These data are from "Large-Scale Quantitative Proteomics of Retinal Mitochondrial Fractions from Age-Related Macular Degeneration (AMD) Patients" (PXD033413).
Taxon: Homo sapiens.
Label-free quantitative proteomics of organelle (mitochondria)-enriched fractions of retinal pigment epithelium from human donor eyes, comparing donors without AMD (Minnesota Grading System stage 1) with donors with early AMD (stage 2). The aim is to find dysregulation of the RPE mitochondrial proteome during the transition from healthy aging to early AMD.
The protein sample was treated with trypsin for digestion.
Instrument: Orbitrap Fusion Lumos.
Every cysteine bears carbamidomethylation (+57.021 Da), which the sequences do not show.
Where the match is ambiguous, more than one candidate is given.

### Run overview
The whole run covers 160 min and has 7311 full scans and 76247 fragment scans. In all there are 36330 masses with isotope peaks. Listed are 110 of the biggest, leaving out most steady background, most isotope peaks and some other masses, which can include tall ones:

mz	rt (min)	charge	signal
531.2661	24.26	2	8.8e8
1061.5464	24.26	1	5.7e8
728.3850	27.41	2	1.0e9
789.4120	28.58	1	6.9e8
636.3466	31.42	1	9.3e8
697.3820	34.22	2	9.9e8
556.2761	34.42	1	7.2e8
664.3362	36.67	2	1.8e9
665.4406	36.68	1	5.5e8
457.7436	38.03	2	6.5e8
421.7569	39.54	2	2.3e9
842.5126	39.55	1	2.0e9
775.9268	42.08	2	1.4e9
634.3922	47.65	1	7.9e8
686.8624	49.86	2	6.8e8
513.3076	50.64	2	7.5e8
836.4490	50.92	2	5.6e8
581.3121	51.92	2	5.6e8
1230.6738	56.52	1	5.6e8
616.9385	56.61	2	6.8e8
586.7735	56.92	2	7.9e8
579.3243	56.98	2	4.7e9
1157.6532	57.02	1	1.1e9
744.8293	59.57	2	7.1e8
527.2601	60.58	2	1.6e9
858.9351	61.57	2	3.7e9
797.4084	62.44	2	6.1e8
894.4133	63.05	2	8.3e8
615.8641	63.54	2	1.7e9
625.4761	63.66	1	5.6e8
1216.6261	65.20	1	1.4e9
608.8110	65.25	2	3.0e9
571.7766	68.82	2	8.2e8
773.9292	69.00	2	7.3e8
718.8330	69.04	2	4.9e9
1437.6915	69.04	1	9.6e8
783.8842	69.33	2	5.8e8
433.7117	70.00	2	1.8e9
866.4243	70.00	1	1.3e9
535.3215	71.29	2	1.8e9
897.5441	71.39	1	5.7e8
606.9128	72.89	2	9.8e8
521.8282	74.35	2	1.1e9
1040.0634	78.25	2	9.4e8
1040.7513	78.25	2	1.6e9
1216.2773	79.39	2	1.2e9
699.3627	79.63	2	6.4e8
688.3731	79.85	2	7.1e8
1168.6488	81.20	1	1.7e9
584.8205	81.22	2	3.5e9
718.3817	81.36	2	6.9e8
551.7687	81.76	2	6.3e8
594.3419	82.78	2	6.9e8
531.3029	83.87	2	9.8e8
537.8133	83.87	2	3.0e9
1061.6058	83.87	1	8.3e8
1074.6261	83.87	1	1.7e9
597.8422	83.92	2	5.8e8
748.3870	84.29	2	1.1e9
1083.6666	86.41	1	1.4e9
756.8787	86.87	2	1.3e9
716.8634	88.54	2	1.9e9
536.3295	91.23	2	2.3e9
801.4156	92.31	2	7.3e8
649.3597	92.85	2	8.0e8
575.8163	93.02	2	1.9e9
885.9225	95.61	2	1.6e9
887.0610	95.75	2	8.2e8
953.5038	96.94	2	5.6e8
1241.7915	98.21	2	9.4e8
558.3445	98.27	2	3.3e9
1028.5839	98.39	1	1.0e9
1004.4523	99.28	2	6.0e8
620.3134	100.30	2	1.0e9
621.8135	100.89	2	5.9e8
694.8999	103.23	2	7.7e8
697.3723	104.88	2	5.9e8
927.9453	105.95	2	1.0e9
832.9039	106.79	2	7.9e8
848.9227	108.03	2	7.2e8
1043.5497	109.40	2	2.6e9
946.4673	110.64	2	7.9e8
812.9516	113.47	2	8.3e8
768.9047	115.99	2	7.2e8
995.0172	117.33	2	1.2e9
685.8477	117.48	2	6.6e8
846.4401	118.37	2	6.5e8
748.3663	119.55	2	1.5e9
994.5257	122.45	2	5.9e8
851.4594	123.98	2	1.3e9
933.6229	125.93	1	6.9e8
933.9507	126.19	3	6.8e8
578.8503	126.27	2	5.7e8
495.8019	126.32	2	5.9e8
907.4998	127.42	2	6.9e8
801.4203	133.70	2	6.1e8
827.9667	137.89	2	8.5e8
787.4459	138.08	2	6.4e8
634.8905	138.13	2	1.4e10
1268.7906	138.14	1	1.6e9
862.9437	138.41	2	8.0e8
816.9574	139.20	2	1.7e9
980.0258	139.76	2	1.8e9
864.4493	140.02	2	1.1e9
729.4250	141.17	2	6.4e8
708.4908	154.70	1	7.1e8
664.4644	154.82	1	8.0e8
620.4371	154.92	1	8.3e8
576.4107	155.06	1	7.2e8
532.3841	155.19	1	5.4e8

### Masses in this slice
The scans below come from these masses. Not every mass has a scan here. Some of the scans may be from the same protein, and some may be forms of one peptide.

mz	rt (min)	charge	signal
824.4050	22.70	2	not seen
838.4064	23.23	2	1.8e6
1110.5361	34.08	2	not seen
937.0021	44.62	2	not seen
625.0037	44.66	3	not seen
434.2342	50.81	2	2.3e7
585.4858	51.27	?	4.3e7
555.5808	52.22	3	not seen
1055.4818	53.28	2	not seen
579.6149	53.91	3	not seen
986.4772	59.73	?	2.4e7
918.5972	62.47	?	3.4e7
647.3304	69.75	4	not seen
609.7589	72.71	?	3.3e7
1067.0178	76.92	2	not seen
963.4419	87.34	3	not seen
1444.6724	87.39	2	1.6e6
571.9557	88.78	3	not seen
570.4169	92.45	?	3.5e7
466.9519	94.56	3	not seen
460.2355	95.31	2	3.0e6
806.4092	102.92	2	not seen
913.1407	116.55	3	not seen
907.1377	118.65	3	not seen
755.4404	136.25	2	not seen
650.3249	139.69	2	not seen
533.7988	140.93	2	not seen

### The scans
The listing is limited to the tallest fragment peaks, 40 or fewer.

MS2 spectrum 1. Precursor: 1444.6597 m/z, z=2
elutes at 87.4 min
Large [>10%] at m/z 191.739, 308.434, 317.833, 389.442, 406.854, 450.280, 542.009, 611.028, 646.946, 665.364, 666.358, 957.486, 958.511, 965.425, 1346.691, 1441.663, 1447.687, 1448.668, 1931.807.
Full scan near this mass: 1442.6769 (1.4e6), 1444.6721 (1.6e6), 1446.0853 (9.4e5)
Peak identities: y6 (665.36), y13 (1441.66), y17 (1931.81), b4 (450.28), b8 (957.49), b12 (1447.69)
ID: KAHLSICFPDYDGPNTYEDAGNYIK
How sure: uncertain
Source protein: Guanine nucleotide-binding protein G(t) subunit alpha-1 (GNAT1, P11488), if the peptide is right

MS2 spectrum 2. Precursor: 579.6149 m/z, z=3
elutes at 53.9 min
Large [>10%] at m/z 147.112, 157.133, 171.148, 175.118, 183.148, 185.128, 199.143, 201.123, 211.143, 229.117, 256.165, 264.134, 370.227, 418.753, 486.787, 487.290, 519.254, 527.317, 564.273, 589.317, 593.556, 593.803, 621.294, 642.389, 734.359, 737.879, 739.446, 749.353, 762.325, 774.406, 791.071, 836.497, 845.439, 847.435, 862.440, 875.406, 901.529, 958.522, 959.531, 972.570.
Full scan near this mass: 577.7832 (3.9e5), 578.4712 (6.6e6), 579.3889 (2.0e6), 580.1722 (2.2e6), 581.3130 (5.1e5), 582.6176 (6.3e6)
Peak identities: y1 (175.12), y5 (564.27), y6 (621.29), y7 (749.35), y8 (862.44), b6 (762.33), b7 (875.41)
ID: TFN[Deamidated]HNFILQGSSTNR
How sure: uncertain
Could also be: TFNHN[Deamidated]FILQGSSTNR (outside chance)
The fragments leave the site open.
Source protein: Rab effector MyRIP (MYRIP, Q8NFW9)

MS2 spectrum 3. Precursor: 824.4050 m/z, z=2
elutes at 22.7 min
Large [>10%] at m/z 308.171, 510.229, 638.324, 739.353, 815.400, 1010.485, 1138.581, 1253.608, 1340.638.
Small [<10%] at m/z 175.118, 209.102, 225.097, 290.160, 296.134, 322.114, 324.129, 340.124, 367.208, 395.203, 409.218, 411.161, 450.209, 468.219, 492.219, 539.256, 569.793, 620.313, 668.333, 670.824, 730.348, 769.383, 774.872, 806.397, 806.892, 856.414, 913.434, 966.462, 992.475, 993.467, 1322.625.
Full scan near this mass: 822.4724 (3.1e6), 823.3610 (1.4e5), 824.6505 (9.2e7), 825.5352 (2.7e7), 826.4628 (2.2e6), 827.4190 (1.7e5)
Peak identities: y1 (175.12), y3 (409.22), y6 (668.33), y7 (769.38), y8 (856.41), y9 (913.43), y10 (1010.49), y11 (1138.58), y11 2+ (569.79), y12 (1253.61), y13 (1340.64), y13 2+ (670.82), y14 2+ (739.35), y15 2+ (774.87), b3 (308.17), b4 (395.20), b5 (510.23), b6 (638.32), y10-H2O (992.48), y10-NH3 (993.47), y13-H2O (1322.63), y14-H2O 2+ (730.35), b3-H2O (290.16), b5-H2O (492.22), a4 (367.21), precursor-H2O 2+ (815.40), AH internal (209.10), HS internal (225.10), AHS internal (296.13), HSD-H2O internal (322.11), HSD internal (340.12), AHSD internal (411.16), HSDK internal (468.22)
ID: VAHSDKPGSTSTASFR
How sure: secure
Source protein: Vesicle-associated membrane protein-associated protein A (VAPA, Q9P0L0)

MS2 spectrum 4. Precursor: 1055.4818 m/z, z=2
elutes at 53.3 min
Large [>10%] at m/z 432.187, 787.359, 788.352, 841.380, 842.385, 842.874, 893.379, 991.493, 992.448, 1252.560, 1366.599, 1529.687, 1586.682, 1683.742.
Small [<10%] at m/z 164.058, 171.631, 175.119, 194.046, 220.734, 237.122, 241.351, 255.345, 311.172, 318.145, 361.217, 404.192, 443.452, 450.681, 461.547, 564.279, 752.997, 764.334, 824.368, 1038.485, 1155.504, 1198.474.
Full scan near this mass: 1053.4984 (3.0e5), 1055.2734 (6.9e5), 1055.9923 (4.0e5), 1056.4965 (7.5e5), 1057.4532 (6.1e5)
Peak identities: y1 (175.12), y3 (361.22), y6 (764.33), y7 (893.38), y8 (992.45), y9 (1155.50), y10 (1252.56), y11 (1366.60), y12 (1529.69), y13 (1586.68), y14 (1683.74), y14 2+ (842.39), b7-NH3 (564.28), b9-NH3 (841.38), PGY internal (318.15), NPGY internal (432.19)
ID: LAAGNPGYNPYVECQDSVR
How sure: secure
Source protein: Lipolysis-stimulated lipoprotein receptor (LSR, Q86X29)

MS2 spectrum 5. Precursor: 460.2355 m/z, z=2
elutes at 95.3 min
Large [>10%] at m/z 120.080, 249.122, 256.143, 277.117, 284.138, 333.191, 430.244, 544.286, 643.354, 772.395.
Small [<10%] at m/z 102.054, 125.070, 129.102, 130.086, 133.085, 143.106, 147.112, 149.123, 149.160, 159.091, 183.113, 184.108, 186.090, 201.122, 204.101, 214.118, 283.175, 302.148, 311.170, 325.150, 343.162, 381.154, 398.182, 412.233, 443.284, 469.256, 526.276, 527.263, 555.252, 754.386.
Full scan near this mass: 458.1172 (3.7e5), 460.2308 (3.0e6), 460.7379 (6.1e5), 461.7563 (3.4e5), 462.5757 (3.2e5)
Peak identities: y1 (147.11), y2 (333.19), y3 (430.24), y4 (544.29), y5 (643.35), y6 (772.40), b2 (277.12), y1-H2O (129.10), y1-NH3 (130.09), y3-H2O (412.23), y4-H2O (526.28), y4-NH3 (527.26), y6-H2O (754.39), a2 (249.12), VN internal (214.12), PW-CO internal (256.14), PW internal (284.14), VNP internal (311.17), EVN-H2O internal (325.15), EVN internal (343.16), NPW internal (398.18), imm E (102.05), imm F (120.08), imm W (159.09)
ID: FEVNPWK
How sure: secure
Source protein: Adipocyte plasma membrane-associated protein (APMAP, Q9HDC9)

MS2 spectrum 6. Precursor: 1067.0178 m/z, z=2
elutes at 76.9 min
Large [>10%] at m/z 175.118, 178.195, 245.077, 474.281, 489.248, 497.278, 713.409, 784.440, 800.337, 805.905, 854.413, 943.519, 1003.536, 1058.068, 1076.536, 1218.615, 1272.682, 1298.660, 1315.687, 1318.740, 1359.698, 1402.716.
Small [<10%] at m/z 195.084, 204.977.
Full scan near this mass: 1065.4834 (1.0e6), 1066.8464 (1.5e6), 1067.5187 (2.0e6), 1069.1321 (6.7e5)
Peak identities: y1 (175.12), y3 (474.28), y6 (713.41), y7 (784.44), y12 (1315.69), y13 (1402.72), y12-NH3 (1298.66), b9-H2O (800.34), DE internal (245.08), YR[Deamidated]AP internal (489.25)
ID: VADEGTSASPGGYR[Deamidated]APAALWR
How sure: uncertain
Source protein: Rab effector MyRIP (MYRIP, Q8NFW9), if the peptide is right

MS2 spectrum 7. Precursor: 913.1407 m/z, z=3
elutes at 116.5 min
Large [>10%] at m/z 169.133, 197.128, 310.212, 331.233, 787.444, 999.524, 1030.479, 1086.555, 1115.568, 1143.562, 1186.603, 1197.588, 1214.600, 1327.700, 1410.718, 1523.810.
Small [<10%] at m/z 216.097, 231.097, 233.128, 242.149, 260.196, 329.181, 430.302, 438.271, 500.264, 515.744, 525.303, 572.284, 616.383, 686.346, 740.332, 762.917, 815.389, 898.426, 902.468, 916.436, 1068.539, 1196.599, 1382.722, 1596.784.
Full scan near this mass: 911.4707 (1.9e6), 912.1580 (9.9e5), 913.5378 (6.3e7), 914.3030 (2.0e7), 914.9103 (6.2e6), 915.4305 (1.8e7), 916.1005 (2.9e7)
Peak identities: y2 (260.20), y3 (331.23), y4 (430.30), y5 (616.38), y7 (787.44), y8 (902.47), y9 (999.52), y9 2+ (500.26), y10 (1086.56), y12 (1327.70), b6 (686.35), b7 (815.39), b8 (916.44), b9 (1030.48), b9 2+ (515.74), b10 (1143.56), b10 2+ (572.28), b11 (1214.60), b13 (1410.72), b14 (1523.81), y10-H2O (1068.54), b8-H2O (898.43), b11-H2O (1196.60), a10 (1115.57), a11 (1186.60), a13 (1382.72), PV-CO internal (169.13), PV internal (197.13), TN internal (216.10), ET internal (231.10), LQ internal (242.15), PVL internal (310.21), TNL internal (329.18), PVLQ internal (438.27), PVLQS internal (525.30)
ID: SVDRLDETNLAPVLQSPDGNWVALK
How sure: secure
Source protein: Rab effector MyRIP (MYRIP, Q8NFW9)

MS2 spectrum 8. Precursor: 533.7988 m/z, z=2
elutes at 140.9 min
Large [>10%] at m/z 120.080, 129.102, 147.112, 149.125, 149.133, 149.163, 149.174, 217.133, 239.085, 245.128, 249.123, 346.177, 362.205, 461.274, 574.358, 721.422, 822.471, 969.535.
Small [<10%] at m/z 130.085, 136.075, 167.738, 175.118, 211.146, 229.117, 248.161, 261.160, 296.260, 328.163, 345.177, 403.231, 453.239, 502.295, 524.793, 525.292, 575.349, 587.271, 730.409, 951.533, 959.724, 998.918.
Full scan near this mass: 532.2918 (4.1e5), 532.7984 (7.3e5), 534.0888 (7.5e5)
Peak identities: y1 (147.11), y2 (248.16), y3 (362.21), y4 (461.27), y5 (574.36), y6 (721.42), y7 (822.47), y8 (969.54), b2 (245.13), b3 (346.18), y1-H2O (129.10), y1-NH3 (130.09), y3-NH3 (345.18), y7-NH3 2+ (403.23), y8-H2O (951.53), b3-H2O (328.16), a2 (217.13), precursor-H2O 2+ (524.79), precursor-NH3 2+ (525.29), FT internal (249.12), FL internal (261.16), imm F (120.08)
ID: PFTFLVNTK
How sure: secure
Source protein: Rab effector MyRIP (MYRIP, Q8NFW9)

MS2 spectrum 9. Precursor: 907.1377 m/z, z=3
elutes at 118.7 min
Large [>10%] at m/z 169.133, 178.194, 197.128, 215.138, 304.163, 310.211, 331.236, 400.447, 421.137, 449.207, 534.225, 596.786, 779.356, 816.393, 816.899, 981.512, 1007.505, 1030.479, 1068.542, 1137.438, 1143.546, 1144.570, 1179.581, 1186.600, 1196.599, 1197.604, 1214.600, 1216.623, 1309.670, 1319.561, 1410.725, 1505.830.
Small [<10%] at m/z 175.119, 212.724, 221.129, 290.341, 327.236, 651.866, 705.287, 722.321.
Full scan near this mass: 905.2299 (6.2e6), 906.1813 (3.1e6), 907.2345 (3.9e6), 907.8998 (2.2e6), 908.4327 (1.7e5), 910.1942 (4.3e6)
Peak identities: y3 (331.24), y9 (981.51), y10 (1068.54), y11 (1196.60), y12 (1309.67), y14 (1505.83), b9 (1030.48), b10 (1143.55), b11 (1214.60), b13 (1410.73), y11-NH3 (1179.58), b22-NH3 2+ (1186.60), PV-CO internal (169.13), PV internal (197.13), PVL internal (310.21), y11 M+1 (1197.60)
ID: SVDRLDETNLAPVLQSPD[Dehydrated]GNWVALK
How sure: outside chance
Source protein: Rab effector MyRIP (MYRIP, Q8NFW9), if the peptide is right

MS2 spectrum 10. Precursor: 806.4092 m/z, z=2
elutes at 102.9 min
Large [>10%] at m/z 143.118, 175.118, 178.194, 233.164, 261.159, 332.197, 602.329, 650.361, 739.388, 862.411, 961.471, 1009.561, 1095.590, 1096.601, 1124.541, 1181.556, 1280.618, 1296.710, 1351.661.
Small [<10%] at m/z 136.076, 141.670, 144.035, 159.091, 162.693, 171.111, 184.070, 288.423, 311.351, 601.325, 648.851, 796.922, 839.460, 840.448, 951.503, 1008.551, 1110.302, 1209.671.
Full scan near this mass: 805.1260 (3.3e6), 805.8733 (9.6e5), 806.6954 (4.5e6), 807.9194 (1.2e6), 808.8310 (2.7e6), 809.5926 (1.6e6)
Peak identities: y1 (175.12), y5 (650.36), y7 (862.41), y8 (961.47), y9 (1124.54), y10 (1181.56), y11 (1280.62), y12 (1351.66), b2 (261.16), b3 (332.20), a2 (233.16), AV-CO internal (143.12), AV internal (171.11), imm Y (136.08)
ID: FIAVGYVD[Dehydrated]DTQFVR
How sure: uncertain
Could also be: FIAVGYVDD[Dehydrated]TQFVR (uncertain)
The fragments leave the site open.
Source protein: HLA class I histocompatibility antigen, A alpha chain (HLA-A, P04439)

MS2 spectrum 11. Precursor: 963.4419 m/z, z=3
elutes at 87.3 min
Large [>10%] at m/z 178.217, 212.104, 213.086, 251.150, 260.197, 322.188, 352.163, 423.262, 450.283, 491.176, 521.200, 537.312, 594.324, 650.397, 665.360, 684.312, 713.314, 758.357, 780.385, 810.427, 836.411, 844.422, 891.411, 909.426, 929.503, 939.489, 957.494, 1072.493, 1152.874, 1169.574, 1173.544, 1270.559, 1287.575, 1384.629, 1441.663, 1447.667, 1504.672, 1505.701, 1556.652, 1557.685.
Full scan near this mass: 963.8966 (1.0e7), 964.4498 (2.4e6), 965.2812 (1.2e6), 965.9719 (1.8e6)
Peak identities: y2 (260.20), y3 (423.26), y5 (594.32), y6 (665.36), y7 (780.39), y8 (909.43), y9 (1072.49), y10 (1173.54), y11 (1287.58), y12 (1384.63), y13 (1441.66), b4 (450.28), b5 (537.31), b6 (650.40), b7 (810.43), b8 (957.49), b10 (1169.57), b12 (1447.67), b13 (1504.67), y8-H2O (891.41), y11-NH3 (1270.56), y12-NH3 2+ (684.31), b8-H2O (939.49), a8 (929.50), PN internal (212.10), PD internal (213.09), HL internal (251.15), AHL internal (322.19), PDYD internal (491.18)
ID: KAHLSICFPDYDGPNTYEDAGNYIK
How sure: secure
Source protein: Guanine nucleotide-binding protein G(t) subunit alpha-1 (GNAT1, P11488)

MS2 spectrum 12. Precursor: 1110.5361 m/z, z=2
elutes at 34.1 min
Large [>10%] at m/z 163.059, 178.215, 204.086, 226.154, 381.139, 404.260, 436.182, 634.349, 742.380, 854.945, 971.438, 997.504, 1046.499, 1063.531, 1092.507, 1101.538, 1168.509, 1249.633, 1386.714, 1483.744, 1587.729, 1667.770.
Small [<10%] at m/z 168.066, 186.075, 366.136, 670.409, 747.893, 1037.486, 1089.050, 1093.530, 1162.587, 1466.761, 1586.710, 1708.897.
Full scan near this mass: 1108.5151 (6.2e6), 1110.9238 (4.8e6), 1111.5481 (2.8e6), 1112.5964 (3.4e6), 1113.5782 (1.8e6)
Peak identities: y3 (404.26), y5 (634.35), y9 (1063.53), y10 (1162.59), y11 (1249.63), y13 (1483.74), y13 2+ (742.38), y15 (1708.90), y15 2+ (854.95), y18 2+ (997.50), b4 (381.14), b9 (971.44), b15 (1586.71), b19 2+ (1037.49), y9-NH3 (1046.50), precursor-H2O 2+ (1101.54), PK internal (226.15)
ID: [Gln->pyro-Glu]-QDGPMPKPHSVSLNDTETRK
How sure: secure
Source protein: Vesicle-associated membrane protein-associated protein A (VAPA, Q9P0L0)

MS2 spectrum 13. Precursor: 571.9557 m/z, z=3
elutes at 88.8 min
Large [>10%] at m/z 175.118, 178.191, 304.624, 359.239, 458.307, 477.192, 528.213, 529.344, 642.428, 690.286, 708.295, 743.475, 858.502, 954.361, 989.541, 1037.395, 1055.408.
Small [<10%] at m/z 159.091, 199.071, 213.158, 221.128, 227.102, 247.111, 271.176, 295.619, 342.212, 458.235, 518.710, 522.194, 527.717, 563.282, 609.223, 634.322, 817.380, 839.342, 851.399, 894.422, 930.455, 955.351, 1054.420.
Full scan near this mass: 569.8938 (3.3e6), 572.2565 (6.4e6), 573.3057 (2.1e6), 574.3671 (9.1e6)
Peak identities: y1 (175.12), y3 (359.24), y4 (458.31), y5 (529.34), y6 (642.43), y7 (743.48), y8 (858.50), y9 (989.54), y2-NH3 (271.18), y3-NH3 (342.21), b2-NH3 (199.07), b5-NH3 (522.19), b6-NH3 (609.22), b6-H2O 2+ (304.62), b7-NH3 (708.30), b9-NH3 (954.36), b9-H2O 2+ (477.19), b10-H2O (1054.42), b10-NH3 (1055.41), b10-H2O 2+ (527.72)
ID: QSEGHSVMDTLAVALR
How sure: secure
Source protein: Rab effector MyRIP (MYRIP, Q8NFW9)

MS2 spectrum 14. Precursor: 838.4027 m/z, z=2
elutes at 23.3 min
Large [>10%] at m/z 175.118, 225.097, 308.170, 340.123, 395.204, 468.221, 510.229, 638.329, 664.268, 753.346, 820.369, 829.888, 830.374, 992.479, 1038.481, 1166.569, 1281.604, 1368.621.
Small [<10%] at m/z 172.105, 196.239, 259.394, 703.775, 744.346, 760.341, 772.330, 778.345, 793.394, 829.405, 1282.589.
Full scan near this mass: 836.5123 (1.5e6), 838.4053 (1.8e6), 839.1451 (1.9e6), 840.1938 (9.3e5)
Peak identities: y1 (175.12), y10 (1038.48), y11 (1166.57), y12 (1281.60), y13 (1368.62), y14 2+ (753.35), b3 (308.17), b4 (395.20), b5 (510.23), b6 (638.33), y14-H2O 2+ (744.35), precursor-H2O 2+ (829.41), precursor-NH3 2+ (829.89), HS internal (225.10), HSD internal (340.12), HSDK internal (468.22)
ID: VAHSDKPGS[Formyl]TSTASFR
How sure: outside chance
Could also be: VAHSDKPGSTS[Formyl]TASFR (outside chance); VAHSDKPGSTSTAS[Formyl]FR (outside chance)
The fragments leave the site open.
Source protein: Vesicle-associated membrane protein-associated protein A (VAPA, Q9P0L0), if the peptide is right

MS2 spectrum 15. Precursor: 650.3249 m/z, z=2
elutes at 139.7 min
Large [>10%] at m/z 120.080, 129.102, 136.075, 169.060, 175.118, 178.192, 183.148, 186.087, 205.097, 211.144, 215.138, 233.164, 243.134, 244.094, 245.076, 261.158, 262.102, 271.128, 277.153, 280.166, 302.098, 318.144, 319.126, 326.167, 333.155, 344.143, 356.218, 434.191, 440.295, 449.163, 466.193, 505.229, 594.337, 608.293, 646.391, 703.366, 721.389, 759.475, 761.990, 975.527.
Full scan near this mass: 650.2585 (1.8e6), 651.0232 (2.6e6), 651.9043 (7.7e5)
Peak identities: y2 (262.10), y3 (319.13), y4 (466.19), b2 (243.13), b3 (356.22), y2-H2O (244.09), y2-NH3 (245.08), y3-NH3 (302.10), y4-NH3 (449.16), b6-H2O (703.37), a2 (215.14), GQ internal (186.09), FG internal (205.10), LF-CO internal (233.16), LF internal (261.16), YL internal (277.15), FGQ internal (333.16), imm F (120.08), imm Y (136.08)
ID: LELTTYLFGQD
How sure: secure
Source protein: Sigma non-opioid intracellular receptor 1 (SIGMAR1, Q99720)

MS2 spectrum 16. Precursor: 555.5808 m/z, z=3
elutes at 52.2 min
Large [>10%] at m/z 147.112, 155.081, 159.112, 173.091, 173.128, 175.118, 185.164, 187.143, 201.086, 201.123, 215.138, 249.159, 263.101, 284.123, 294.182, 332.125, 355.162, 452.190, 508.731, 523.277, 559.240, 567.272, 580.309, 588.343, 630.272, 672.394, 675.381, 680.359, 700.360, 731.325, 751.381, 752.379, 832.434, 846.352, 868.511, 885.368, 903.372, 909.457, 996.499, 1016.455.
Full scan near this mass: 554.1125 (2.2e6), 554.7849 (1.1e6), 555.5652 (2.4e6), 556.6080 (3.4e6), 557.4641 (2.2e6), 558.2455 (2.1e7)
Peak identities: y1 (175.12), y4 (559.24), y5 (630.27), y6 (731.33), y7 (846.35), y8 (903.37), y8 2+ (452.19), y9 (1016.46), y9 2+ (508.73), b2 (201.09), y8-H2O (885.37), a2 (173.09), FD internal (263.10)
ID: EAFDSVLGDTASCHR
How sure: secure
Source protein: Transmembrane protein 59 (TMEM59, Q9BXS4)

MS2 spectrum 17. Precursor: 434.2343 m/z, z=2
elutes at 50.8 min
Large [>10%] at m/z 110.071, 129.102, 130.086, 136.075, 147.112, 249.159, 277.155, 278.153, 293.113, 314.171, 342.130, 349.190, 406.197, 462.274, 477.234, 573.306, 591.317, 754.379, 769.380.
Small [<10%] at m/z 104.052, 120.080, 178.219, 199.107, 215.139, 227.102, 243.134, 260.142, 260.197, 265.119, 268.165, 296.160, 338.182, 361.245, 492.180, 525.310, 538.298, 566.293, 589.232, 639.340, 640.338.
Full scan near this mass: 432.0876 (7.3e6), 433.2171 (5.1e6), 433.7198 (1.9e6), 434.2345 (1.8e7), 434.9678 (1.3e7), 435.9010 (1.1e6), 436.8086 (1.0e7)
Peak identities: y1 (147.11), y2 (278.15), y3 (349.19), y4 (462.27), y5 (591.32), y5 2+ (296.16), y6 (754.38), b2 (277.16), b3 (406.20), y1-H2O (129.10), y1-NH3 (130.09), y2-H2O (260.14), y5-H2O (573.31), a2 (249.16), EL-CO internal (215.14), EL internal (243.13), YE-CO internal (265.12), YE internal (293.11), ELA internal (314.17), YELA internal (477.23), imm M (104.05), imm Y (136.08)
ID: LYELAMK
How sure: secure
Source protein: Rab effector MyRIP (MYRIP, Q8NFW9)

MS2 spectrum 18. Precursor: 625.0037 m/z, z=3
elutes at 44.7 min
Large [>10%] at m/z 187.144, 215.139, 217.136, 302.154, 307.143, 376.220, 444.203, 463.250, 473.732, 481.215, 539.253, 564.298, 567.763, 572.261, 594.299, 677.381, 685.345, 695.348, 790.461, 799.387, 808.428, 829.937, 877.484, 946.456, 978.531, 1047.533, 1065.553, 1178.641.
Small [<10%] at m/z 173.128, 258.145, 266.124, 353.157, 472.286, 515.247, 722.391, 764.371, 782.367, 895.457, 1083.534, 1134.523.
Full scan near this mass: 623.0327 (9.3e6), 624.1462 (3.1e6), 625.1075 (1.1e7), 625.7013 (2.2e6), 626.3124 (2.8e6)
Peak identities: y3 (376.22), y4 (463.25), y5 (564.30), y6 (677.38), y7 (790.46), y8 (877.48), y9 (978.53), y11 (1178.64), y13 2+ (722.39), y15 2+ (829.94), b2 (215.14), b6 (695.35), b7 (808.43), b8 (895.46), b10 (1083.53), y2-NH3 (258.15), a2 (187.14), QH internal (266.12), SQH internal (353.16), SQHQ internal (481.22)
ID: TISQHQISTSIITSTQK
How sure: secure
Source protein: NADH-ubiquinone oxidoreductase chain 5 (MT-ND5, P03915)

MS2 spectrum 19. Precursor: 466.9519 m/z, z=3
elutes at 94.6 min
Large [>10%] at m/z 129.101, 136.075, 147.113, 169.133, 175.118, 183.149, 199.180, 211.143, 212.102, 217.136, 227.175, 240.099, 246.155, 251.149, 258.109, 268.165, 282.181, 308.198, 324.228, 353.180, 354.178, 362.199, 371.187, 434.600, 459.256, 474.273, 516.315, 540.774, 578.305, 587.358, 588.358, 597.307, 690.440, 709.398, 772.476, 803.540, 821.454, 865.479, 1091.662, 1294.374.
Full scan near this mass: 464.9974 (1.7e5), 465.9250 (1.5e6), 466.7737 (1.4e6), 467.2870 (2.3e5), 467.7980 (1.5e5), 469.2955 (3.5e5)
Peak identities: y1 (147.11), y3 (362.20), y4 (459.26), y6 (709.40), y8 (865.48), y10 (1091.66), y12 3+ (434.60), b3 (308.20), b8 (803.54), y1-H2O (129.10), y5-H2O (578.31), PLL internal (324.23)
ID: PPLLLGVLHPNTK
How sure: secure
Source protein: Adipocyte plasma membrane-associated protein (APMAP, Q9HDC9)

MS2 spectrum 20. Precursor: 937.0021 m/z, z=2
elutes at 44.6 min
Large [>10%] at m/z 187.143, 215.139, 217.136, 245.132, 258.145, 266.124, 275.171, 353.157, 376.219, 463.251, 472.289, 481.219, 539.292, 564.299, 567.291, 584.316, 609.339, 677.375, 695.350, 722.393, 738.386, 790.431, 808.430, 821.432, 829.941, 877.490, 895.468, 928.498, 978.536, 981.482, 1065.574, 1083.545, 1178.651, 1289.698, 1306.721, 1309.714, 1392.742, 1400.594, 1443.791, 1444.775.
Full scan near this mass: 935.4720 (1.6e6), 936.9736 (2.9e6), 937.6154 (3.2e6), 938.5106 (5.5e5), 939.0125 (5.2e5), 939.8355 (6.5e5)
The same neutral mass as scan 18, at another charge and at about the same time. The peaks in common include scan 18's y4, y5, y6, y8, y9, y11, y13 2+ and y15 2+.
Peak identities: y2 (275.17), y3 (376.22), y4 (463.25), y5 (564.30), y6 (677.38), y8 (877.49), y9 (978.54), y10 (1065.57), y11 (1178.65), y12 (1306.72), y13 (1443.79), y13 2+ (722.39), y15 2+ (829.94), b2 (215.14), b5 (567.29), b6 (695.35), b7 (808.43), b8 (895.47), b10 (1083.55), b12 (1309.71), y2-NH3 (258.15), y12-NH3 (1289.70), y15-NH3 2+ (821.43), b7-H2O (790.43), b13-H2O (1392.74), a2 (187.14), a5 (539.29), precursor-NH3 2+ (928.50), QH internal (266.12), SQH internal (353.16), SQHQ internal (481.22)
ID: TISQHQISTSIITSTQK
How sure: secure
Source protein: NADH-ubiquinone oxidoreductase chain 5 (MT-ND5, P03915)

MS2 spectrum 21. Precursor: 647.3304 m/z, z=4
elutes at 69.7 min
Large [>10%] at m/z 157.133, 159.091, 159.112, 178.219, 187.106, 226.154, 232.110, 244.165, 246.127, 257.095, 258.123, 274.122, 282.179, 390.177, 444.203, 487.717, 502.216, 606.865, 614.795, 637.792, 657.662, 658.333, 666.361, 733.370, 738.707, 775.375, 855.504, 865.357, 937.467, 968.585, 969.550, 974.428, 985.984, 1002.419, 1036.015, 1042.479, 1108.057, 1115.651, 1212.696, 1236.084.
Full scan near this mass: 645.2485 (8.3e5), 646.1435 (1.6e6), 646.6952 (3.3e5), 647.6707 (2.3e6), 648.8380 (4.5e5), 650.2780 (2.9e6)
Peak identities: y2 (244.17), y7 (855.50), y8 (968.59), y9 (1115.65), y10 (1212.70), y10 2+ (606.87), y19 3+ (738.71), b2 (274.12), y2-H2O (226.15), a2 (246.13)
ID: LCVPGDQCHGLHPFIVQIRDPK
How sure: probable
Source protein: Peroxisomal acyl-coenzyme A oxidase 3 (ACOX3, O15254)

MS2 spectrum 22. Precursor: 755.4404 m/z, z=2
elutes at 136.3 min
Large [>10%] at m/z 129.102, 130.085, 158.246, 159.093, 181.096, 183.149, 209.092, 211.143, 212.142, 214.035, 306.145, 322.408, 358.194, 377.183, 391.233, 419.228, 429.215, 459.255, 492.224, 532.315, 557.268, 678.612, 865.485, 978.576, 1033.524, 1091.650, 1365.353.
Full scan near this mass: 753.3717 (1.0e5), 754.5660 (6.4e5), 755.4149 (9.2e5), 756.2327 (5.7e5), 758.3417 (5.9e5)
Peak identities: y4 (459.26), y8 (865.49), y9 (978.58), y10 (1091.65), b2 (209.09), b3 (306.15), b4 (419.23), b5 (532.32), y1-H2O (129.10), y1-NH3 (130.09), a2 (181.10), a4 (391.23), PL-CO internal (183.15), PL internal (211.14)
ID: [Glu->pyro-Glu]-EPPLLLGVLHPNTK
How sure: uncertain
Source protein: Adipocyte plasma membrane-associated protein (APMAP, Q9HDC9), if the peptide is right

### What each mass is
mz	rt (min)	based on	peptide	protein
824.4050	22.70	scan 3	VAHSDKPGSTSTASFR	VAPA
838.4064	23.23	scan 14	VAHSDKPGS[Formyl]TSTASFR (only a guess)	VAPA, if the peptide is right
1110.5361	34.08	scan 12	[Gln->pyro-Glu]-QDGPMPKPHSVSLNDTETRK	VAPA
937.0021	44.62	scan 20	TISQHQISTSIITSTQK	MT-ND5
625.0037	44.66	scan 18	TISQHQISTSIITSTQK	MT-ND5
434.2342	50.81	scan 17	LYELAMK	MYRIP
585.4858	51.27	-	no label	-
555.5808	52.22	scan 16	EAFDSVLGDTASCHR	TMEM59
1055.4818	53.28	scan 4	LAAGNPGYNPYVECQDSVR	LSR
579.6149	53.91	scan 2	TFN[Deamidated]HNFILQGSSTNR (site uncertain)	MYRIP
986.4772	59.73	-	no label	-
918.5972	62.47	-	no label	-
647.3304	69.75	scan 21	LCVPGDQCHGLHPFIVQIRDPK	ACOX3
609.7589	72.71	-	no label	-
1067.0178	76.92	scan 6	VADEGTSASPGGYR[Deamidated]APAALWR (only a guess)	MYRIP, if the peptide is right
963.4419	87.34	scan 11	KAHLSICFPDYDGPNTYEDAGNYIK	GNAT1
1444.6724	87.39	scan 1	KAHLSICFPDYDGPNTYEDAGNYIK (uncertain)	GNAT1, if the peptide is right
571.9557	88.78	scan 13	QSEGHSVMDTLAVALR	MYRIP
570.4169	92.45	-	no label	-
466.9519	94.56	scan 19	PPLLLGVLHPNTK	APMAP
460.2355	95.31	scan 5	FEVNPWK	APMAP
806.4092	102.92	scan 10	FIAVGYVD[Dehydrated]DTQFVR (site uncertain)	HLA-A
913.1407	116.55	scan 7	SVDRLDETNLAPVLQSPDGNWVALK	MYRIP
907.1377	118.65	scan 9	SVDRLDETNLAPVLQSPD[Dehydrated]GNWVALK (only a guess)	MYRIP, if the peptide is right
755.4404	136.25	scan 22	[Glu->pyro-Glu]-EPPLLLGVLHPNTK (only a guess)	APMAP, if the peptide is right
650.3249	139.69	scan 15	LELTTYLFGQD	SIGMAR1
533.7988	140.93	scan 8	PFTFLVNTK	MYRIP

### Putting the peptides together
- Scans 2, 7, 8, 13 and 17: 5 peptides of Rab effector MyRIP (MYRIP, Q8NFW9). These scans cover residues 70-78, 181-196, 335-359, 587-593 and 823-837 of its 859 residues. Scans 6 and 9 may belong here too.
- Scans 3 and 12: 2 peptides of Vesicle-associated membrane protein-associated protein A (VAPA, Q9P0L0). These scans cover residues 155-174 and 206-221 of its 249 residues. Scan 14 may belong here too.
- Scans 5 and 19: 2 peptides of Adipocyte plasma membrane-associated protein (APMAP, Q9HDC9). These scans cover residues 75-87 and 173-179 of its 416 residues. Scan 22 may belong here too.